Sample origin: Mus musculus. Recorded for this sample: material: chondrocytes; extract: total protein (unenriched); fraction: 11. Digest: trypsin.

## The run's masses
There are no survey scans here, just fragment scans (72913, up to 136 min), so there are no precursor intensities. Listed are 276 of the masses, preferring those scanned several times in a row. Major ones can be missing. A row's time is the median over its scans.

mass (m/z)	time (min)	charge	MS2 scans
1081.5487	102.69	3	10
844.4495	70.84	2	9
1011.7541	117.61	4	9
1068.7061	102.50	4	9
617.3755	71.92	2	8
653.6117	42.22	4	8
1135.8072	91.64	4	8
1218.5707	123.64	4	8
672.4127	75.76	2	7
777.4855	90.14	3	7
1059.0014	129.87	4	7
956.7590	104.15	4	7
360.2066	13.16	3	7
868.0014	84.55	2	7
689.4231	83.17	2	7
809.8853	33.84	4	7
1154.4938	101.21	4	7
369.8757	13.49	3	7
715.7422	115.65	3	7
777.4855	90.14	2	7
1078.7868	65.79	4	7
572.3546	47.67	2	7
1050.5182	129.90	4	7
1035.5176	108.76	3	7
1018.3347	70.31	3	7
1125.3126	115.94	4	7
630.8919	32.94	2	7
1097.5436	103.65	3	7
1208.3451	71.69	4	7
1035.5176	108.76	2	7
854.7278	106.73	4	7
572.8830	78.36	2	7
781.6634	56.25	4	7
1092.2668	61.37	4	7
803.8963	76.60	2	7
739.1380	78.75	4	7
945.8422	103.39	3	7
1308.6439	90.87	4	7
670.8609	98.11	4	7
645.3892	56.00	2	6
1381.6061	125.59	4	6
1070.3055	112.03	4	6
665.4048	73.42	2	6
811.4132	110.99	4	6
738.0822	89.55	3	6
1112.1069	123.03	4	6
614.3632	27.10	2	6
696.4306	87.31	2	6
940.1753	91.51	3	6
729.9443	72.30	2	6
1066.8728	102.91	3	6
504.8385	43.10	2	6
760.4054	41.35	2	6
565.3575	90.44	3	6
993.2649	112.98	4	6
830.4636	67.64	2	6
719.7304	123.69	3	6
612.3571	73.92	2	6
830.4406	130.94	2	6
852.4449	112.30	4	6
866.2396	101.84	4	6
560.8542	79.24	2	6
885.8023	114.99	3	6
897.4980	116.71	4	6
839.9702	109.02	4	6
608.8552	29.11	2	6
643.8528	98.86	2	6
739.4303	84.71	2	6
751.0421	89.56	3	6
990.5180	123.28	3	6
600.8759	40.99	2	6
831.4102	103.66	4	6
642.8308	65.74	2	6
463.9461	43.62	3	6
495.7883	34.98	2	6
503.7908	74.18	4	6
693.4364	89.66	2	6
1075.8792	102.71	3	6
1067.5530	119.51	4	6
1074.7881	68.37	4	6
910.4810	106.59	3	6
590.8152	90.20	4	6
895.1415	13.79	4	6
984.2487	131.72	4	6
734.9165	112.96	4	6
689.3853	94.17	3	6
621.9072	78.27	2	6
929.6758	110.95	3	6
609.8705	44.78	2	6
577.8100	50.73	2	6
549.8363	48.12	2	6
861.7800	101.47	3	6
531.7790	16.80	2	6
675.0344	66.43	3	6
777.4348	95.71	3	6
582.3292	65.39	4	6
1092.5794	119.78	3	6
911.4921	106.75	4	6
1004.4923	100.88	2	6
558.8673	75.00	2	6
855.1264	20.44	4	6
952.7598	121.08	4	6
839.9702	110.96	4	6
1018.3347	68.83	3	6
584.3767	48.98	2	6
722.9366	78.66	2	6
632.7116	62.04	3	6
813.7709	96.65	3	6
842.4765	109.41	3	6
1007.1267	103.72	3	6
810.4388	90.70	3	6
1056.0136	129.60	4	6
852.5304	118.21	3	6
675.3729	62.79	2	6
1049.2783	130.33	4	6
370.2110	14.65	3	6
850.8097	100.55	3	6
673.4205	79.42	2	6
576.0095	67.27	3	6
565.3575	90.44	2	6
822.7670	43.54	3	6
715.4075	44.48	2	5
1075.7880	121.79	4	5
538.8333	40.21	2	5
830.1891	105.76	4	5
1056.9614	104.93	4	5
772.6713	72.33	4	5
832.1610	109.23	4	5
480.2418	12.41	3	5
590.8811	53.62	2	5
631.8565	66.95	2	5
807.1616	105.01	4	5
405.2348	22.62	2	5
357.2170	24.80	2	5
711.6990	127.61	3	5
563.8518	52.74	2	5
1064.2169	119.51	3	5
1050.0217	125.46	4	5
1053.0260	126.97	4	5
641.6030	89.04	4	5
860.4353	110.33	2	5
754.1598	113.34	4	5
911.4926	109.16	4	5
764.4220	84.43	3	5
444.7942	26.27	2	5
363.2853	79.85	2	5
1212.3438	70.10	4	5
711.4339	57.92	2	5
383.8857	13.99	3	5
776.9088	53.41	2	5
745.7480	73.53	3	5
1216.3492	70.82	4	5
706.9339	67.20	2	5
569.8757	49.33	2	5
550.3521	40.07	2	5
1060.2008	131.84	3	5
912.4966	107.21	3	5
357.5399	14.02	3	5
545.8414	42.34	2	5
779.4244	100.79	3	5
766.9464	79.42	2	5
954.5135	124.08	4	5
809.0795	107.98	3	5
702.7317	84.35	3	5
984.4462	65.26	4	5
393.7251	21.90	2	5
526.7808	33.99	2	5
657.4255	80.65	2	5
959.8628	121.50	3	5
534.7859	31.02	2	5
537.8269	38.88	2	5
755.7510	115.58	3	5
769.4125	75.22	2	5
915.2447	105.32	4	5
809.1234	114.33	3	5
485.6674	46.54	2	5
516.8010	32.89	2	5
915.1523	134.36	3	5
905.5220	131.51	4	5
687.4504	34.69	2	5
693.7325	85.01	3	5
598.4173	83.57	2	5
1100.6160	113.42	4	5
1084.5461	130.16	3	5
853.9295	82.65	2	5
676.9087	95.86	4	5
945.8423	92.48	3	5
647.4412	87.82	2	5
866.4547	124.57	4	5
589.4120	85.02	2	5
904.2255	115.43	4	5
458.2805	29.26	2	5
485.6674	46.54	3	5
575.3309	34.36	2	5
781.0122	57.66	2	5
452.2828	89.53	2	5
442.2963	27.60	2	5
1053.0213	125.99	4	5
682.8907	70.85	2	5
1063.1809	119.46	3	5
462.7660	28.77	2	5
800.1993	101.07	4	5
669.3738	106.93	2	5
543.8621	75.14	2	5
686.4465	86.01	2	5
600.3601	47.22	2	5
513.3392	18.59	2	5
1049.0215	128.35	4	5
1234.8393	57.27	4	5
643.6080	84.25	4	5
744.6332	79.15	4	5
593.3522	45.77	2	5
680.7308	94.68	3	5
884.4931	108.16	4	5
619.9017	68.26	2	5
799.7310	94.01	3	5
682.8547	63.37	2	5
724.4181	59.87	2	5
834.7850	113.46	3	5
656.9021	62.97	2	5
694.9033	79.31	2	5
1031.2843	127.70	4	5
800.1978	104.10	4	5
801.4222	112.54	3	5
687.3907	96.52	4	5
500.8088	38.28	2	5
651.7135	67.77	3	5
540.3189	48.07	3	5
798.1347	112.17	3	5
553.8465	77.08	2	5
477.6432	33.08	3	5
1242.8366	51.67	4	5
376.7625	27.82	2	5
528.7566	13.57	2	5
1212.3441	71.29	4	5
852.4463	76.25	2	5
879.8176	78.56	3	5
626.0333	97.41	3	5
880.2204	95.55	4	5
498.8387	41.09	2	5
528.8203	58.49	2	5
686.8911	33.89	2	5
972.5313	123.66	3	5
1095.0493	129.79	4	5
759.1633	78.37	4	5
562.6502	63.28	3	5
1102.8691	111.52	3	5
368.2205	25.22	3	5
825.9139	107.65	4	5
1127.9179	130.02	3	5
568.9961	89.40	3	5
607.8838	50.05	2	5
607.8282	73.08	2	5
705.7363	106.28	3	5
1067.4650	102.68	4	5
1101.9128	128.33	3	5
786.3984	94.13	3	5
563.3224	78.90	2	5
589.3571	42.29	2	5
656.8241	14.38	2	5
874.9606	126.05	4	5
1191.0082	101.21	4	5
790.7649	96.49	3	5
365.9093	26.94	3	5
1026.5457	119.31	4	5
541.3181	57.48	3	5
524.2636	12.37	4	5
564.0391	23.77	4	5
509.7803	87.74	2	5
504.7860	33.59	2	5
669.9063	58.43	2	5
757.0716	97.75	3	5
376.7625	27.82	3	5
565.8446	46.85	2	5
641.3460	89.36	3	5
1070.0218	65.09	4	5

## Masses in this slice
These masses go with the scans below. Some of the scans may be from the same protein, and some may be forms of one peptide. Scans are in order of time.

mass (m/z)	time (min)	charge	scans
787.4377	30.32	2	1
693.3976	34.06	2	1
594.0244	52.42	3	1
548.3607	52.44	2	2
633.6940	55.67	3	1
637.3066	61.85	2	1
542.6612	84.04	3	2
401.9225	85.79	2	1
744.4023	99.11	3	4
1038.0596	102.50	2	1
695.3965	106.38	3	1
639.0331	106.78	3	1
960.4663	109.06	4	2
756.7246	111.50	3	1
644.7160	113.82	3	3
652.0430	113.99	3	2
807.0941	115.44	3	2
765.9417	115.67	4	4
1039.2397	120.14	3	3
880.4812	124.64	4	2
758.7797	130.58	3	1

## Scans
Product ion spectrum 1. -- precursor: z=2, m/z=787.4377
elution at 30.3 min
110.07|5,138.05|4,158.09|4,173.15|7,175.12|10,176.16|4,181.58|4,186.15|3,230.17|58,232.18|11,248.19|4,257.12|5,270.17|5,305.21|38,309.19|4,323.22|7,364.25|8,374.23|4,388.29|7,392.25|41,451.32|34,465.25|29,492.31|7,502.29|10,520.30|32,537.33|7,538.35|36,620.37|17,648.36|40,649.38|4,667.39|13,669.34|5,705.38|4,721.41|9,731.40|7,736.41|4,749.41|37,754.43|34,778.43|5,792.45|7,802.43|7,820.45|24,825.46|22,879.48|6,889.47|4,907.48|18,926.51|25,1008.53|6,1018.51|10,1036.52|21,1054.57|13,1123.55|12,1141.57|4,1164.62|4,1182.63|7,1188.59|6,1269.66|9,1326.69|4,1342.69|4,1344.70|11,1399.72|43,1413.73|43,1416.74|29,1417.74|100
Best candidate: [TMTpro]-SQQTASESK[TMTpro]
Probability correct: 0.99
Ions assigned: 257.12 int QQ | 305.21 tag ion | 364.25 a1 | 392.25 b1 | 451.32 y1 | 492.31 a2 | 502.29 b2-H2O | 520.30 b2 | 538.35 y2 | 620.37 a3 | 648.36 b3 | 649.38 y3-H2O | 667.39 y3 | 721.41 a4 | 731.40 b4-H2O | 736.41 y4-H2O | 749.41 b4 | 754.43 y4 | 778.43 precursor-H2O²⁺ | 792.45 a5 | 802.43 b5-H2O | 820.45 b5 | 825.46 y5 | 879.48 a6 | 889.47 b6-H2O | 907.48 b6 | 926.51 y6 | 1008.53 a7 | 1018.51 b7-H2O | 1036.52 b7 | 1054.57 y7 | 1123.55 b8 | 1164.62 y8-H2O | 1182.63 y8

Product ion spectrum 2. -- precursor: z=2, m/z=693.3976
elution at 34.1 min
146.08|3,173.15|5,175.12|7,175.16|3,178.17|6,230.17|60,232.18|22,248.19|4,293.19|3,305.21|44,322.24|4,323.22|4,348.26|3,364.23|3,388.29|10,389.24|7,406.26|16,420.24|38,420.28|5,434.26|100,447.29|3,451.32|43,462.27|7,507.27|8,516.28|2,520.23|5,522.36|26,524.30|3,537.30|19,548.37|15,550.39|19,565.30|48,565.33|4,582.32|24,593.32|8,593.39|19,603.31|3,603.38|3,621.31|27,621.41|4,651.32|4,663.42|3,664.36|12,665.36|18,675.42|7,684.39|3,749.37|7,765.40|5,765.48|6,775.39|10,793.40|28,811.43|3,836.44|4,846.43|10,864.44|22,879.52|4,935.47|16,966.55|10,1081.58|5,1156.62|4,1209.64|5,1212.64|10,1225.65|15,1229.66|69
Best candidate: [TMTpro]-DSNATAAK[TMTpro]
Probability correct: 0.99
Ions assigned: 305.21 tag ion | 420.24 b1 | 451.32 y1 | 507.27 b2 | 522.36 y2 | 593.32 a3 | 593.39 y3 | 603.31 b3-H2O | 621.31 b3 | 684.39 precursor-H2O²⁺ | 765.40 a5 | 765.48 y5 | 775.39 b5-H2O | 793.40 b5 | 836.44 a6 | 846.43 b6-H2O | 864.44 b6 | 879.52 y6 | 935.47 b7 | 966.55 y7

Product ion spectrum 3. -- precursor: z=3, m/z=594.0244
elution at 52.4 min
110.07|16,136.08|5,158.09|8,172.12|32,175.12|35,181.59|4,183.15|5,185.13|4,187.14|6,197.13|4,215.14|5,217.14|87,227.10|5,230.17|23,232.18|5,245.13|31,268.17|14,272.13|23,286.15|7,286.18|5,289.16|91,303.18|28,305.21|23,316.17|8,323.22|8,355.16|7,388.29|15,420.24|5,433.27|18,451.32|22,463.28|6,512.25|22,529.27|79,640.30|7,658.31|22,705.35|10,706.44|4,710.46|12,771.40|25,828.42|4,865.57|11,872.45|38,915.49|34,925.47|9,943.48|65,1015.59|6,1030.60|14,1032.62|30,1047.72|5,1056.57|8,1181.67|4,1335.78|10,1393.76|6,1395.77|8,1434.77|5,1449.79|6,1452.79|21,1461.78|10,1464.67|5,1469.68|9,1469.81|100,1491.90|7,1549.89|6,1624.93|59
Best candidate: [TMTpro]-QK[TMTpro]PISTLDNR
Probability correct: 0.99
Ions assigned: 158.09 y1-NH3 | 175.12 y1 | 272.13 y2-NH3 | 289.16 y2 | 305.21 tag ion | 433.27 b1 | 705.35 y6 | 865.57 b2 | 915.49 y8 | 1491.90 b8

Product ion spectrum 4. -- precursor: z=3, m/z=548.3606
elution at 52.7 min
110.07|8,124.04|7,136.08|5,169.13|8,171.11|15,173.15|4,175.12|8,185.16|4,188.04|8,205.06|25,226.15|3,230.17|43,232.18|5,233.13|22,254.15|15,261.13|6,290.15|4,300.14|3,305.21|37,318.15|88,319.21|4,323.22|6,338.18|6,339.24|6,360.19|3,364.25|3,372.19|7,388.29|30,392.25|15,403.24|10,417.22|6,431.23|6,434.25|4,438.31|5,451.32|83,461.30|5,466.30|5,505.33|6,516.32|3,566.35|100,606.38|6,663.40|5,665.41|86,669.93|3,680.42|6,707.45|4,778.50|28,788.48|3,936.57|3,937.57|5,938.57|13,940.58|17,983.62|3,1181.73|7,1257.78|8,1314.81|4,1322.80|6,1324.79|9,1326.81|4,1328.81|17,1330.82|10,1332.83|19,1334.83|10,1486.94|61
Best candidate: [TMTpro]-SLTGK[TMTpro]PK[TMTpro]
Probability correct: 0.90
Ions assigned: 305.21 tag ion | 364.25 a1 | 392.25 b1 | 451.32 y1 | 505.33 b2 | 606.38 b3 | 663.40 b4

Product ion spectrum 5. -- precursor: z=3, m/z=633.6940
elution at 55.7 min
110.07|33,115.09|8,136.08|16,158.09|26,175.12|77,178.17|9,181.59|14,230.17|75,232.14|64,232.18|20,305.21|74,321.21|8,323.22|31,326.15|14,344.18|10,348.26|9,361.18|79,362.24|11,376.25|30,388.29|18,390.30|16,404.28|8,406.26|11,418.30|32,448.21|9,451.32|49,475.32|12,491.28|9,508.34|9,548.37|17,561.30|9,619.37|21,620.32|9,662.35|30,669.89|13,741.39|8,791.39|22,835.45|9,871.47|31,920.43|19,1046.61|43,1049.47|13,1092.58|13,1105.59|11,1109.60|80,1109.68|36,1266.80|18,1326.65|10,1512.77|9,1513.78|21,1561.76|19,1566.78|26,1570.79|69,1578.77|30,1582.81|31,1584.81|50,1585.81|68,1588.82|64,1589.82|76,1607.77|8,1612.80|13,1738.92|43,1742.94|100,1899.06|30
Best candidate: [TMTpro]-IK[TMTpro]EEETLSEGR
Probability correct: 0.99
Ions assigned: 158.09 y1-NH3 | 175.12 y1 | 232.14 y2 | 305.21 tag ion | 344.18 int ETL | 361.18 y3 | 390.30 a1 | 418.30 b1 | 448.21 y4 | 561.30 y5 | 619.37 b5²⁺ | 662.35 y6 | 669.89 b6²⁺ | 741.39 y10²⁺ | 791.39 y7 | 920.43 y8 | 1049.47 y9 | 1899.06 precursor

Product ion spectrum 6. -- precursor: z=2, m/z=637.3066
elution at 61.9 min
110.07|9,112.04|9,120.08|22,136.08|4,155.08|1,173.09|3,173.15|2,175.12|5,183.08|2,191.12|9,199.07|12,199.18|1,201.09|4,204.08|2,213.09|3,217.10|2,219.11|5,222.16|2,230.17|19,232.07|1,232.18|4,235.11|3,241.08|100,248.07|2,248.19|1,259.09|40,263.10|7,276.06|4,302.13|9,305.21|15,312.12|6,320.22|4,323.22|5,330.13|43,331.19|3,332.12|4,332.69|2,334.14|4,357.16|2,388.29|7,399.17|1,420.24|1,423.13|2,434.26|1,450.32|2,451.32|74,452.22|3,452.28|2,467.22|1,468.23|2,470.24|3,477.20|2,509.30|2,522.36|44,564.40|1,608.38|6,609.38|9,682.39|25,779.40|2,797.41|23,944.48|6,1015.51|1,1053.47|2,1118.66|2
Best candidate: [Acetyl]-SEAFDC[Carbamidomethyl]AK[TMTpro]
Probability correct: 0.99
Ions assigned: 120.08 F immonium | 173.09 int EA-CO | 183.08 int EA-H2O | 191.12 int AF-CO | 201.09 int EA | 204.08 int C[Carbamidomethyl]A-CO | 219.11 int AF | 232.07 int C[Carbamidomethyl]A | 235.11 int FD-CO | 241.08 b2-H2O | 248.07 int DC[Carbamidomethyl]-CO | 259.09 b2 | 263.10 int FD | 276.06 int DC[Carbamidomethyl] | 302.13 a3 | 305.21 tag ion | 312.12 b3-H2O | 330.13 b3 | 334.14 int AFD | 423.13 int FDC[Carbamidomethyl] | 451.32 y1 | 477.20 b4 | 522.36 y2 | 682.39 y3 | 779.40 y4-H2O | 797.41 y4 | 944.48 y5 | 1015.51 y6

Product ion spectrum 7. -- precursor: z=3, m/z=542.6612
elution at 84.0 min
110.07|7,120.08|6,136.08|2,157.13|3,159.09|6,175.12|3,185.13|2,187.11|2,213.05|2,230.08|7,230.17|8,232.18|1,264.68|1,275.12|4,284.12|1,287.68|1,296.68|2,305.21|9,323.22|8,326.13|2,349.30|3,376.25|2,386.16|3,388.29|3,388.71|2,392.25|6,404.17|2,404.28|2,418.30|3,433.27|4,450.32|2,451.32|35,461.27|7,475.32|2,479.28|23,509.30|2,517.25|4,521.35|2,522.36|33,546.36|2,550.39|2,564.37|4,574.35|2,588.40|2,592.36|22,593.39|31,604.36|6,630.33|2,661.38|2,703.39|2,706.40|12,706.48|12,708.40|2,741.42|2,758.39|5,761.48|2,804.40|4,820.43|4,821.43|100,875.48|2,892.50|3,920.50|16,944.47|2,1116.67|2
Best candidate: [TMTpro]-SSLNDVLAAK[TMTpro]
Probability correct: 0.99
Ions assigned: 157.13 int LA-CO | 185.13 int LA | 230.08 int ND | 305.21 tag ion | 392.25 b1 | 451.32 y1 | 461.27 b2-H2O | 479.28 b2 | 522.36 y2 | 564.37 a3 | 574.35 y8²⁺ | 592.36 b3 | 593.39 y3 | 706.40 b4 | 706.48 y4 | 804.40 b5-NH3 | 821.43 b5 | 892.50 a6 | 920.50 b6

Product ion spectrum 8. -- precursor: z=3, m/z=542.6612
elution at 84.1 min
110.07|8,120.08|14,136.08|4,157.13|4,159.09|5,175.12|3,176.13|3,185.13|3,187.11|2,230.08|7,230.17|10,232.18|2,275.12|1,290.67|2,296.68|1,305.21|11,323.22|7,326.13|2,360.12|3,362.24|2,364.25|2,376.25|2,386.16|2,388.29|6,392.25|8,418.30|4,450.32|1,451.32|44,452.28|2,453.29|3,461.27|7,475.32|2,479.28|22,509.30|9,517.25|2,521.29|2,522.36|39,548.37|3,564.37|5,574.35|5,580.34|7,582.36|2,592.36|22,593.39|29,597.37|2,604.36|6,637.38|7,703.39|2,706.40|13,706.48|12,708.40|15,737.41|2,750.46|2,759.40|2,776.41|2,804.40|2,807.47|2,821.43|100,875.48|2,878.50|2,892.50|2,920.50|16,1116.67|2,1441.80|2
The same precursor as scan 7 and at about the same time. The peaks in common include that scan's b4, b5, b6, y1, y2, y3, y4 and y8²⁺.
Best candidate: [TMTpro]-SSLNDVLAAK[TMTpro]
Probability correct: 0.99
Ions assigned: 157.13 int LA-CO | 185.13 int LA | 230.08 int ND | 305.21 tag ion | 364.25 a1 | 392.25 b1 | 451.32 y1 | 461.27 b2-H2O | 479.28 b2 | 522.36 y2 | 564.37 a3 | 574.35 y8²⁺ | 592.36 b3 | 593.39 y3 | 706.40 b4 | 706.48 y4 | 804.40 b5-NH3 | 821.43 b5 | 892.50 a6 | 920.50 b6

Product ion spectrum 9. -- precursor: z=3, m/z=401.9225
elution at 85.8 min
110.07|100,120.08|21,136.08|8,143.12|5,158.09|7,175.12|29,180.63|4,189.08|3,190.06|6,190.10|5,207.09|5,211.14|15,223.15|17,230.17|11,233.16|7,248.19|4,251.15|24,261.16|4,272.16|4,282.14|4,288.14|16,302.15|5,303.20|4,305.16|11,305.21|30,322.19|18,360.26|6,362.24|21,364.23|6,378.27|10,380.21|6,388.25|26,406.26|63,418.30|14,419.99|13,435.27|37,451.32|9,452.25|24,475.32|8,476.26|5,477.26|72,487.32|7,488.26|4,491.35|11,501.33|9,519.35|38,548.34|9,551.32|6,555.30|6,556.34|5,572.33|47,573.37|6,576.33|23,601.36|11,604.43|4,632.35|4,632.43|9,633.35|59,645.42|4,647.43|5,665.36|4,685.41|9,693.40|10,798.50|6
Best candidate: [TMTpro]-TLIHLFR
Probability correct: 0.99
Ions assigned: 110.07 H immonium | 120.08 F immonium | 158.09 y1-NH3 | 175.12 y1 | 223.15 int IH-CO | 233.16 int LF-CO | 251.15 int IH | 261.16 int LF | 305.16 y2-NH3 | 305.21 tag ion | 322.19 y2 | 364.23 int LIH | 378.27 a1 | 406.26 b1 | 435.27 y3 | 491.35 a2 | 501.33 b2-H2O | 519.35 b2 | 555.30 y4-NH3 | 572.33 y4 | 604.43 a3 | 632.43 b3 | 685.41 y5 | 798.50 y6

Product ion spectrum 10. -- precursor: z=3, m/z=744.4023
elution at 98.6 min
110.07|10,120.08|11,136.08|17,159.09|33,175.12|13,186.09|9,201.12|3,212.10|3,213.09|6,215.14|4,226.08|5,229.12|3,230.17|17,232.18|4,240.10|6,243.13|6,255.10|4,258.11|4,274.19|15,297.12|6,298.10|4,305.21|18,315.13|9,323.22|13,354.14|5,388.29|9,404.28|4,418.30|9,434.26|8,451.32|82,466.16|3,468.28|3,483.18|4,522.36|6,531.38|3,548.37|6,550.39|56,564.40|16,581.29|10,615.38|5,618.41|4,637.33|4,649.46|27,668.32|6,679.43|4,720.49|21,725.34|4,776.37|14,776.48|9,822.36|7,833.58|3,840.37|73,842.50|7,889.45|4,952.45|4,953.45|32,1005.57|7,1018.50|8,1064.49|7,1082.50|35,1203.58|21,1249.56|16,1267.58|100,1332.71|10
Best candidate: [TMTpro]-EM[Oxidation]SGDLEQGMLAVVK[TMTpro]
Probability correct: 0.99
Ions assigned: 186.09 int QG | 201.12 int DL-CO | 215.14 int LE-CO | 229.12 int DL | 240.10 int EQ-H2O | 243.13 int LE | 258.11 int EQ | 297.12 int EQG-H2O | 305.21 tag ion | 315.13 int EQG | 434.26 b1 | 451.32 y1 | 550.39 y2 | 581.29 b2 | 649.46 y3 | 668.32 b3 | 720.49 y4 | 725.34 b4 | 776.37 b5-CH4SO | 822.36 b5-H2O | 833.58 y5 | 840.37 b5 | 889.45 b6-CH4SO | 953.45 b6 | 1018.50 b7-CH4SO | 1064.49 b7-H2O | 1082.50 b7 | 1203.58 b9-CH4SO | 1249.56 b9-H2O | 1267.58 b9

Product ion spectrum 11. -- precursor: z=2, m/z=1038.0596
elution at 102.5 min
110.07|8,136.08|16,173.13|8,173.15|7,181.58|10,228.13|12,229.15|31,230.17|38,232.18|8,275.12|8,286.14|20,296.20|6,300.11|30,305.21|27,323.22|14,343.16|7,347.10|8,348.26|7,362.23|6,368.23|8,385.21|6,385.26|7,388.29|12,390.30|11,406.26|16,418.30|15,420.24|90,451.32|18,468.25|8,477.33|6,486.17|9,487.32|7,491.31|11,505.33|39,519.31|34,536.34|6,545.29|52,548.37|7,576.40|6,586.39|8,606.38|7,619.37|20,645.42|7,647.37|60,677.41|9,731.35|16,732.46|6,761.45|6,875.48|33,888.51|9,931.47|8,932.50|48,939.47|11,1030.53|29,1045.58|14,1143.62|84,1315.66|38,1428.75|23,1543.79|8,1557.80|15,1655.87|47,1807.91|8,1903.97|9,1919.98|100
Best candidate: [TMTpro]-DVQIGDIVTVGEC[Carbamidomethyl]RPL
Probability correct: 0.99
Ions assigned: 228.13 int VQ | 229.15 y2 | 286.14 int IGD | 305.21 tag ion | 347.10 int GEC[Carbamidomethyl] | 368.23 y3-NH3 | 385.21 int GDIV | 385.26 y3 | 420.24 b1 | 491.31 a2 | 519.31 b2 | 545.29 y4 | 619.37 a3 | 647.37 b3 | 731.35 y6 | 931.47 y8 | 932.50 b6 | 1030.53 y9 | 1045.58 b7 | 1143.62 y10 | 1315.66 y12 | 1428.75 y13 | 1655.87 y15

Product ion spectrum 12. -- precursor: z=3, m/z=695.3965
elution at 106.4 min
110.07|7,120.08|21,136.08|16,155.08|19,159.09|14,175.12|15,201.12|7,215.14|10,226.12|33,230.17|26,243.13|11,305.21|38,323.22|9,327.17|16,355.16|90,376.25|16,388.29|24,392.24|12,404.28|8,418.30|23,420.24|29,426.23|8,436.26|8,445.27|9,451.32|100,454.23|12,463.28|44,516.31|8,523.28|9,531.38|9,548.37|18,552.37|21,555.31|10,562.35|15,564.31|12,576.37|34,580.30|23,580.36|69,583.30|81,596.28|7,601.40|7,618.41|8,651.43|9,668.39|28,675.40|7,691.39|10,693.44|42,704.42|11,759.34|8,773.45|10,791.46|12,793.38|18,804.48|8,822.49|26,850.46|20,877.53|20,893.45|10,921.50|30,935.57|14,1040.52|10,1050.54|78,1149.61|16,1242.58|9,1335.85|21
Best candidate: [TMTpro]-DYIPGAEVLELEK[TMTpro]
Probability correct: 0.99
Ions assigned: 136.08 Y immonium | 155.08 int PG | 215.14 int LE-CO | 226.12 int PGA | 243.13 int LE | 305.21 tag ion | 355.16 int PGAE | 392.24 a1 | 420.24 b1 | 451.32 y1 | 454.23 int PGAEV | 555.31 a2 | 562.35 y2-H2O | 580.36 y2 | 583.30 b2 | 668.39 a3 | 693.44 y3 | 804.48 y4-H2O | 822.49 y4 | 850.46 b5 | 921.50 b6 | 935.57 y5 | 1050.54 b7 | 1149.61 b8

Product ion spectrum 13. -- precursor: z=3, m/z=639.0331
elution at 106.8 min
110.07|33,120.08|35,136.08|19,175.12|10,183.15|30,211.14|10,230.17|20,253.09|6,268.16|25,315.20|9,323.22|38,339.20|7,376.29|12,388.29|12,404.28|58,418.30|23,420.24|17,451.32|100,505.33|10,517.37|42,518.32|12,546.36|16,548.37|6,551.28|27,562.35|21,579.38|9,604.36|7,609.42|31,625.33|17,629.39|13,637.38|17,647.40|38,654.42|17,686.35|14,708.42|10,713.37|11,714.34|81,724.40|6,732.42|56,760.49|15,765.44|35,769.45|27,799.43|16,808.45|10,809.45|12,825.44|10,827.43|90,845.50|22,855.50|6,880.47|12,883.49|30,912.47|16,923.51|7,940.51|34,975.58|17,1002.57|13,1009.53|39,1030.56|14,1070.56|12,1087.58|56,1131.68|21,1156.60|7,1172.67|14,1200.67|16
Best candidate: [TMTpro]-DMYLIPLGAADK[TMTpro]
Probability correct: 0.99
Ions assigned: 136.08 Y immonium | 268.16 int PLG | 339.20 int PLGA | 420.24 b1 | 451.32 y1 | 551.28 b2 | 637.38 y3 | 686.35 a3 | 708.42 y4 | 714.34 b3 | 765.44 y5 | 799.43 a4 | 827.43 b4 | 940.51 b5 | 975.58 y7

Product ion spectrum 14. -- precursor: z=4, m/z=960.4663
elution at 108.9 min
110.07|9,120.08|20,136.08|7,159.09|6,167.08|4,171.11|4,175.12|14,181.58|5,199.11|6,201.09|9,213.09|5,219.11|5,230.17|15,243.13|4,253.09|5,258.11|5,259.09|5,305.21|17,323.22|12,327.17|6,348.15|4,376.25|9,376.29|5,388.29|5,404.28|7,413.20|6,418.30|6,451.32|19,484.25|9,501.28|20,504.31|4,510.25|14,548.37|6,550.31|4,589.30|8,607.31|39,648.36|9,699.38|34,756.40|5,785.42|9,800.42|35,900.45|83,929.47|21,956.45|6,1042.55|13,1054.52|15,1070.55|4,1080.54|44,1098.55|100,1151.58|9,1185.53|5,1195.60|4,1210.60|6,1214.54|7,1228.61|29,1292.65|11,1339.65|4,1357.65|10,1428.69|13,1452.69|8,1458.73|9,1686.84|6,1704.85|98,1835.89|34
Best candidate: [TMTpro]-AQGSHDPTPPPSLDMFAEEVAEGELETPTPTQR
Probability correct: 0.99
Ions assigned: 110.07 H immonium | 120.08 F immonium | 171.11 int VA | 175.12 y1 | 199.11 int PT | 201.09 int AE | 213.09 int DP | 219.11 int FA | 243.13 int EL | 253.09 int HD | 258.11 int AEG | 259.09 int EE | 305.21 tag ion | 327.17 int PTQ | 348.15 int FAE | 376.25 b1 | 413.20 int PSLD | 484.25 y4-NH3 | 501.28 y4 | 504.31 b2 | 510.25 int PPSLD | 589.30 b9-H2O²⁺ | 607.31 int PPPSLD | 648.36 b4 | 699.38 y6 | 785.42 b5 | 800.42 y7 | 900.45 b6 | 929.47 y8 | 1042.55 y9 | 1070.55 a8 | 1080.54 b8-H2O | 1098.55 b8 | 1195.60 b9 | 1210.60 y11-H2O | 1228.61 y11 | 1292.65 b10 | 1339.65 y12-H2O | 1357.65 y12 | 1428.69 y13 | 1458.73 b12-H2O | 1686.84 b14-H2O | 1704.85 b14 | 1835.89 b15

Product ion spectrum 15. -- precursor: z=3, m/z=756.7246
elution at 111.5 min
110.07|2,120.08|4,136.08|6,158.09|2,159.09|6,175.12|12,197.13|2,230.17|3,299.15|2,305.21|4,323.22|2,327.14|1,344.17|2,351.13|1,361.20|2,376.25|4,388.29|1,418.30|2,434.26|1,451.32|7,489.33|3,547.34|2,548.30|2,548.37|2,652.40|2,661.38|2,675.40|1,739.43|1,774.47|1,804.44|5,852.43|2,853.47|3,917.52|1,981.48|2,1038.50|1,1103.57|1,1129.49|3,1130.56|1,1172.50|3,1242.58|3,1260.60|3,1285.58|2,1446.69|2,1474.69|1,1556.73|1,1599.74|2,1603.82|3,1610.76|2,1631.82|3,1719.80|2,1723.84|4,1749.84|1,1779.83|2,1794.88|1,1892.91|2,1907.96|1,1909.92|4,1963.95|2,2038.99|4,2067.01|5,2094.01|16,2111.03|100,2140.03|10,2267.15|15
Best candidate: [TMTpro]-ALYSNILGEENTYLWR and a sodium ion in place of a proton (+21.982 Da), position not fixed by the fragments
Probability correct: 0.90
Ions assigned: 136.08 Y immonium | 158.09 y1-NH3 | 159.09 W immonium | 175.12 y1 | 305.21 tag ion | 344.17 y2-NH3 | 361.20 y2 | 376.25 b1 | 489.33 b2 | 652.40 b3 | 739.43 b4 | 852.43 y6 | 853.47 b5 | 981.48 y7 | 1172.50 y9-NH3 | 1285.58 y10-NH3 | 1599.74 y13-NH3 | 1603.82 a12 | 1631.82 b12 | 1779.83 y14 | 1794.88 b13 | 1892.91 y15 | 1907.96 b14

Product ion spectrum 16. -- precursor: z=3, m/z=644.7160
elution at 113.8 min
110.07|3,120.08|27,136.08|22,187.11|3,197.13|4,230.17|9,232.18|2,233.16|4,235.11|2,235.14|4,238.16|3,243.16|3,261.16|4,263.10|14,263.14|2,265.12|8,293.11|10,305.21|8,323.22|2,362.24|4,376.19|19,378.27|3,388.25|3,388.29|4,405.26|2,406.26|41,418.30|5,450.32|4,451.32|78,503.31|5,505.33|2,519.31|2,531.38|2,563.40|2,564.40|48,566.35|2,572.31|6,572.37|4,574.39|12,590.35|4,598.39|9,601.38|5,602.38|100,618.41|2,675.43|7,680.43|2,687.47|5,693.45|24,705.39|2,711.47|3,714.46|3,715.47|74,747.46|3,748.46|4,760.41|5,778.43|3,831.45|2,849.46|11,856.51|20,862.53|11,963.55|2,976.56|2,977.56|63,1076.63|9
Best candidate: [TMTpro]-TPVLFDVYEIK[TMTpro]
Probability correct: 0.99
Ions assigned: 120.08 F immonium | 136.08 Y immonium | 197.13 int PV | 233.16 int LF-CO | 235.11 int FD-CO | 235.14 int VY-CO | 261.16 int LF | 263.10 int FD | 263.14 int VY | 265.12 int YE-CO | 293.11 int YE | 305.21 tag ion | 376.19 int LFD | 378.27 a1 | 406.26 b1 | 451.32 y1 | 503.31 b2 | 564.40 y2 | 572.31 int PVLFD | 574.39 a3 | 602.38 b3 | 675.43 y3-H2O | 687.47 a4 | 693.45 y3 | 715.47 b4 | 856.51 y4 | 862.53 b5 | 977.56 b6 | 1076.63 b7

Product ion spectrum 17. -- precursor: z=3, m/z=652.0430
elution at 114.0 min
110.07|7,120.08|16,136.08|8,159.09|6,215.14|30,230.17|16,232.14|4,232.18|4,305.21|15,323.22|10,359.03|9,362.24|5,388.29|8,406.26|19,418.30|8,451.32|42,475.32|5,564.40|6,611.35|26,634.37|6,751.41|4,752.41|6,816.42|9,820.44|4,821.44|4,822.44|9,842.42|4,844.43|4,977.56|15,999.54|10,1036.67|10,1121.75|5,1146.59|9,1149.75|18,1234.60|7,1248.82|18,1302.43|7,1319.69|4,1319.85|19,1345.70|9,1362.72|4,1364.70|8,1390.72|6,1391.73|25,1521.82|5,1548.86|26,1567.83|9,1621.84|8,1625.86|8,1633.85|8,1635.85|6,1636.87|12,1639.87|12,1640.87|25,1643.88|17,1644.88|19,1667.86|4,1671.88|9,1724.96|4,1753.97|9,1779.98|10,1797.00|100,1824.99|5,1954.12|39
Best candidate: [TMTpro]-TPVLFDVYEIK[TMTpro] + a sodium ion in place of a proton (+21.982 Da) (site open)
Probability correct: 0.35
Lower-ranked matches: other [0.65]
Ions assigned: 120.08 F immonium | 136.08 Y immonium | 305.21 tag ion | 406.26 b1 | 451.32 y1 | 475.32 a2 | 564.40 y2 | 977.56 precursor²⁺ | 999.54 b6 | 1362.72 a9 | 1390.72 b9 | 1548.86 y10 | 1954.12 precursor

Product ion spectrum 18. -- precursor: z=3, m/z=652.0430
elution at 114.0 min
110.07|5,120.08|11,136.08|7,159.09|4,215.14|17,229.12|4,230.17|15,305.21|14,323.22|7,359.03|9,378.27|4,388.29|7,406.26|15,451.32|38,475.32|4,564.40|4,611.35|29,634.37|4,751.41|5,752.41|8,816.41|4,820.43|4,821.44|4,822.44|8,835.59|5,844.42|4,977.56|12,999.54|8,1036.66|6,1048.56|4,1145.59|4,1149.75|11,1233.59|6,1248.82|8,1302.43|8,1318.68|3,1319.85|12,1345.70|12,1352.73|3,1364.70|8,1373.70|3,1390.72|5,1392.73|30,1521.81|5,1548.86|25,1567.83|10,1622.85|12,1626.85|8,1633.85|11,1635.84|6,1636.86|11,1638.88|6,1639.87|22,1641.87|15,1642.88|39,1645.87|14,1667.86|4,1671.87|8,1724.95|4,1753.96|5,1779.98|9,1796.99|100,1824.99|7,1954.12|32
Relative to scan 16, this peptide measures about 21.98 Da heavier. The peaks in common include that scan's b1, b6, y1 and y2.
Best candidate: [TMTpro]-TPVLFDVYEIK[TMTpro] and a sodium ion in place of a proton (+21.982 Da), position not fixed by the fragments
Probability correct: 0.90
Ions assigned: 120.08 F immonium | 136.08 Y immonium | 305.21 tag ion | 378.27 a1 | 406.26 b1 | 451.32 y1 | 475.32 a2 | 564.40 y2 | 977.56 b6 | 1352.73 y8 | 1390.72 b9 | 1548.86 y10 | 1954.12 precursor

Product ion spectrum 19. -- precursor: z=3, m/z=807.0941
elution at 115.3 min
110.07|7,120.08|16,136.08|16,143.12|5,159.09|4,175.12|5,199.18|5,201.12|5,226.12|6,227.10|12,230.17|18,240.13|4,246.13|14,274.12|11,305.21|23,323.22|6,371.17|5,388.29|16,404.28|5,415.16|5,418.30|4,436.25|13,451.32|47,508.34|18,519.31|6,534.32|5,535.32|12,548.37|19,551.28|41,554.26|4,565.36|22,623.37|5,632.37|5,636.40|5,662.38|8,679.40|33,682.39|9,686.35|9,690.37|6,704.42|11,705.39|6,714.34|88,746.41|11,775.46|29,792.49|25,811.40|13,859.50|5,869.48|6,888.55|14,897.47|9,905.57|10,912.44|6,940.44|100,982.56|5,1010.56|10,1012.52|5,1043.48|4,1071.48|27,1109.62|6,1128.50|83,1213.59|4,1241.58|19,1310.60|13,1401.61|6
Best candidate: [TMTpro]-MDYPEMGIC[Carbamidomethyl]IIINNK[TMTpro]
Probability correct: 0.99
Ions assigned: 136.08 Y immonium | 227.10 int PE | 246.13 int IC[Carbamidomethyl]-CO | 274.12 int IC[Carbamidomethyl] | 305.21 tag ion | 415.16 int PEMG | 436.25 b1 | 451.32 y1 | 551.28 b2 | 565.36 y2 | 662.38 y3-NH3 | 679.40 y3 | 686.35 a3 | 714.34 b3 | 775.46 y4-NH3 | 792.49 y4 | 811.40 b4 | 888.55 y5-NH3 | 905.57 y5 | 912.44 a5 | 940.44 b5 | 1043.48 a6 | 1071.48 b6 | 1128.50 b7 | 1213.59 a8 | 1241.58 b8 | 1401.61 b9

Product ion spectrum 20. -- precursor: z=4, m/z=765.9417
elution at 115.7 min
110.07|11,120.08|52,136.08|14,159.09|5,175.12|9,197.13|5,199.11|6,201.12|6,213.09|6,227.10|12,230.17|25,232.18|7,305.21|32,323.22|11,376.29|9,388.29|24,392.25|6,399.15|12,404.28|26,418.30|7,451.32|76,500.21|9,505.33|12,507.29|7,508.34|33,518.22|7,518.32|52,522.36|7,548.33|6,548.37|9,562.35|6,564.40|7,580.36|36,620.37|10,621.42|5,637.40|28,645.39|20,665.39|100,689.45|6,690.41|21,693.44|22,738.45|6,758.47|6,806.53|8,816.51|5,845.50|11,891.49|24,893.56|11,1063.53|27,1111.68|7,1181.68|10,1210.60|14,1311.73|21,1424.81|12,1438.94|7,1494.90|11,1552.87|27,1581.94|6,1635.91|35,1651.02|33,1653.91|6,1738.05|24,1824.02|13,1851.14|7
Best candidate: [TMTpro]-VNFPEN[Deamidated]GFLSPDK[TMTpro]LSLLEK[TMTpro]
Probability correct: 0.95
Ions assigned: 120.08 F immonium | 199.11 int PE-CO | 201.12 int LS | 213.09 int PD | 227.10 int PE | 305.21 tag ion | 376.29 a1 | 399.15 int PEN[Deamidated]G | 404.28 b1 | 451.32 y1 | 518.32 b2 | 548.33 int DK[TMTpro] | 562.35 y2-H2O | 580.36 y2 | 637.40 a3 | 645.39 int PDK[TMTpro] | 665.39 b3 | 693.44 y3 | 758.47 int PDK[TMTpro]L | 806.53 y4 | 845.50 int PDK[TMTpro]LS | 891.49 b5 | 893.56 y5 | 1063.53 b7 | 1210.60 b8 | 1438.94 y7 | 1651.02 y9 | 1738.05 y10 | 1851.14 y11

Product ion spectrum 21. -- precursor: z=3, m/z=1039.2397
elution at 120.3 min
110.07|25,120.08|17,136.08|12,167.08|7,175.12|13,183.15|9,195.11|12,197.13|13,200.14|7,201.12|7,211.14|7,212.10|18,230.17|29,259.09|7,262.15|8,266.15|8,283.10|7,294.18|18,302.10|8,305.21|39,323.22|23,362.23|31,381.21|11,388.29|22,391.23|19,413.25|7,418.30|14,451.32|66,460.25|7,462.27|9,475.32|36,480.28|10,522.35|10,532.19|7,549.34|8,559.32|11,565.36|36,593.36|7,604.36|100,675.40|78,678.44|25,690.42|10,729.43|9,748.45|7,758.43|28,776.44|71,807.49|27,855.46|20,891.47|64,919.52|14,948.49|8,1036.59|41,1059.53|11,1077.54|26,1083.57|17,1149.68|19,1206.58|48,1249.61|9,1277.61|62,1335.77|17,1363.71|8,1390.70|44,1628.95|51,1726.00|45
Best candidate: [TMTpro]-GLEATN[Deamidated]GEEALPPPVSVLTQELNK[TMTpro]
Probability correct: 0.99
Ions assigned: 183.15 int LP-CO | 195.11 int PP | 197.13 int PV | 211.14 int LP | 259.09 int EE | 294.18 int PPV | 302.10 int N[Deamidated]GE | 305.21 tag ion | 362.23 b1 | 381.21 int PPVS | 391.23 int PPPV | 451.32 y1 | 475.32 b2 | 480.28 int PPVSV | 565.36 y2 | 593.36 int PPVSVL | 604.36 b3 | 675.40 b4 | 678.44 y3 | 748.45 a5 | 758.43 b5-H2O | 776.44 b5 | 807.49 y4 | 891.47 b6 | 948.49 b7 | 1036.59 y6 | 1059.53 b8-H2O | 1077.54 b8 | 1149.68 y7 | 1206.58 b9 | 1249.61 a10 | 1277.61 b10 | 1335.77 y9 | 1390.70 b11 | 1628.95 y12 | 1726.00 y13

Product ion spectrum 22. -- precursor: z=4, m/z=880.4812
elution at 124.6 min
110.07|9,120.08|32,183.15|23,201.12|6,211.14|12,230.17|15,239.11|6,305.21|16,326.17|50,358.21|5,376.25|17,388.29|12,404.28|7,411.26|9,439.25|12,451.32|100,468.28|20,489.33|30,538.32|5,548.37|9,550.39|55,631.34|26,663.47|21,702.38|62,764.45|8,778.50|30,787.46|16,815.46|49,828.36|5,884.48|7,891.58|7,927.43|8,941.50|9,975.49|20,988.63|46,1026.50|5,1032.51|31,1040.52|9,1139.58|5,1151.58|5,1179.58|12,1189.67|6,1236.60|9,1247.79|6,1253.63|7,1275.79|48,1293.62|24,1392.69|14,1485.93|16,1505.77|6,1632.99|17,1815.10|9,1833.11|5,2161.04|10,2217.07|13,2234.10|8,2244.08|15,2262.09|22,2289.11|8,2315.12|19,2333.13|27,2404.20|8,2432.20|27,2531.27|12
Best candidate: [TMTpro]-YYALC[Carbamidomethyl]GFGGVLSC[Carbamidomethyl]GLTHTAVVPLDLVK[TMTpro]
Probability correct: 0.99
Ions assigned: 110.07 H immonium | 120.08 F immonium | 183.15 int PL-CO | 201.12 int LS | 211.14 int PL | 239.11 int TH | 305.21 tag ion | 326.17 int PLD | 439.25 int PLDL | 451.32 y1 | 468.28 b1 | 538.32 int PLDLV | 550.39 y2 | 631.34 b2 | 663.47 y3 | 702.38 b3 | 778.50 y4 | 787.46 a4 | 815.46 b4 | 891.58 y5 | 975.49 b5 | 988.63 y6 | 1032.51 b6 | 1151.58 a7 | 1179.58 b7 | 1236.60 b8 | 1293.62 b9 | 1392.69 b10 | 1505.77 b11 | 2161.04 b17 | 2234.10 a18 | 2244.08 b18-H2O | 2262.09 b18 | 2315.12 b19-H2O | 2333.13 b19 | 2404.20 a20 | 2432.20 b20 | 2531.27 b21

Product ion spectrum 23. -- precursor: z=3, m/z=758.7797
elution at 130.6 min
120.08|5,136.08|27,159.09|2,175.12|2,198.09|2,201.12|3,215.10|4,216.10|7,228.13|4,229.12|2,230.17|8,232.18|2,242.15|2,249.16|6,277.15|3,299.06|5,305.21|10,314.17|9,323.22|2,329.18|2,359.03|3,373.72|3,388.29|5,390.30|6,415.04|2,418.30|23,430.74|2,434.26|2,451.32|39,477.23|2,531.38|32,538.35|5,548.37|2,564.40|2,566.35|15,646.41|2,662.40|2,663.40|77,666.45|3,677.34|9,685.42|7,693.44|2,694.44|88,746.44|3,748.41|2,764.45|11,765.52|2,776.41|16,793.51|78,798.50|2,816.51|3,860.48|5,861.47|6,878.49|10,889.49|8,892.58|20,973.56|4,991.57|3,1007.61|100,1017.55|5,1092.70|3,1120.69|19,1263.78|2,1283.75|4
Best candidate: [TMTpro]-ILYVVDLYLNTPDK[TMTpro]
Probability correct: 0.99
Ions assigned: 136.08 Y immonium | 198.09 int NT-H2O | 201.12 int DL-CO | 215.10 int VD | 216.10 int NT | 228.13 int LN | 229.12 int DL | 249.16 int LY-CO | 277.15 int LY | 305.21 tag ion | 314.17 int VVD | 329.18 int LNT | 373.72 y4-H2O²⁺ | 390.30 a1 | 418.30 b1 | 430.74 y5-H2O²⁺ | 451.32 y1 | 477.23 int YVVD | 531.38 b2 | 566.35 y2 | 663.40 y3 | 666.45 a3 | 694.44 b3 | 746.44 y4-H2O | 764.45 y4 | 765.52 a4 | 793.51 b4 | 860.48 y5-H2O | 861.47 y5-NH3 | 878.49 y5 | 892.58 b5 | 973.56 y6-H2O | 991.57 y6 | 1007.61 b6 | 1092.70 a7 | 1120.69 b7 | 1283.75 b8
Probable second peptide in the scan: [TMTpro]-EDQVIQLMNTIFSK[TMTpro], charge 3, m/z 758.76; its peaks: 538.35 y2 | 677.34 b3 | 685.42 y3 | 776.41 b4 | 798.50 y4 | 889.49 b5 | 1017.55 b6

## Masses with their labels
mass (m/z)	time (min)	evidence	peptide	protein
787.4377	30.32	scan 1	[TMTpro]-SQQTASESK[TMTpro]	Phf3
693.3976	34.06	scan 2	[TMTpro]-DSNATAAK[TMTpro]	Sdad1
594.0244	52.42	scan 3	[TMTpro]-QK[TMTpro]PISTLDNR	Dnaja1
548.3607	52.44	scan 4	[TMTpro]-SLTGK[TMTpro]PK[TMTpro]	Casp3
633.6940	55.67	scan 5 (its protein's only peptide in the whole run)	[TMTpro]-IK[TMTpro]EEETLSEGR	Xpc (rests on one peptide)
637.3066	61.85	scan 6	[Acetyl]-SEAFDC[Carbamidomethyl]AK[TMTpro]	Fhl3
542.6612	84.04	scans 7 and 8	[TMTpro]-SSLNDVLAAK[TMTpro]	Ttc4
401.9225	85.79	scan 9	[TMTpro]-TLIHLFR	Sdad1
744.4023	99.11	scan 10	[TMTpro]-EM[Oxidation]SGDLEQGMLAVVK[TMTpro]	Anxa11
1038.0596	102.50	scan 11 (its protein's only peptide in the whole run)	[TMTpro]-DVQIGDIVTVGEC[Carbamidomethyl]RPL	Rps11 (rests on one peptide)
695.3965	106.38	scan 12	[TMTpro]-DYIPGAEVLELEK[TMTpro]	Sdad1
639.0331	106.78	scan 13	[TMTpro]-DMYLIPLGAADK[TMTpro]	Phf3
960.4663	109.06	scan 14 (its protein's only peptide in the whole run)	[TMTpro]-AQGSHDPTPPPSLDMFAEEVAEGELETPTPTQR	Cd2bp2 (rests on one peptide)
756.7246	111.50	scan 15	[TMTpro]-ALYSNILGEENTYLWR with a sodium ion in place of a proton (+21.982 Da); the site is not settled	Slc25a3
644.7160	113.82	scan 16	[TMTpro]-TPVLFDVYEIK[TMTpro]	Anxa11
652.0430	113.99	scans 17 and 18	[TMTpro]-TPVLFDVYEIK[TMTpro] + a sodium ion in place of a proton (+21.982 Da) (site open)	Anxa11
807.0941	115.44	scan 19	[TMTpro]-MDYPEMGIC[Carbamidomethyl]IIINNK[TMTpro]	Casp3
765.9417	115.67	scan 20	[TMTpro]-VNFPEN[Deamidated]GFLSPDK[TMTpro]LSLLEK[TMTpro]	Dnaja1
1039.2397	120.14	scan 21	[TMTpro]-GLEATN[Deamidated]GEEALPPPVSVLTQELNK[TMTpro]	Ankle2
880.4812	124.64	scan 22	[TMTpro]-YYALC[Carbamidomethyl]GFGGVLSC[Carbamidomethyl]GLTHTAVVPLDLVK[TMTpro]	Slc25a3
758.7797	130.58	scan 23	[TMTpro]-ILYVVDLYLNTPDK[TMTpro]	Ankle2

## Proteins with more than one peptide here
- Scans 1 and 13: 2 peptides of PHD finger protein 3 (Phf3, B2RQG2). These scans cover residues 1289-1300 and 1644-1652 of its 2025 residues.
- Scans 2, 9 and 12: 3 peptides of Protein SDA1 homolog (Sdad1, Q80UZ2). These scans cover residues 171-178, 434-440 and 474-486 of its 687 residues.
- Scans 3 and 20: 2 peptides of DnaJ homolog subfamily A member 1 (Dnaja1, P63037). These scans cover residues 274-283 and 326-344 of its 397 residues.
- Scans 4 and 19: 2 peptides of Caspase-3 (Casp3, P70677). These scans cover residues 39-53 and 150-156 of its 277 residues.
- Scans 10, 16 and 18: 2 peptides of Annexin A11 (Anxa11, P97384). These scans cover residues 270-280 and 411-425 of its 503 residues. Scan 17 may belong here too.
- Scans 15 and 22: 2 peptides of Solute carrier family 25 member 3 (Slc25a3, Q8VEM8). These scans cover residues 59-85 and 141-156 of its 357 residues.
- Scans 21 and 23: 2 peptides of Ankyrin repeat and LEM domain-containing protein 2 (Ankle2, Q6P1H6). These scans cover residues 404-417 and 727-750 of its 964 residues.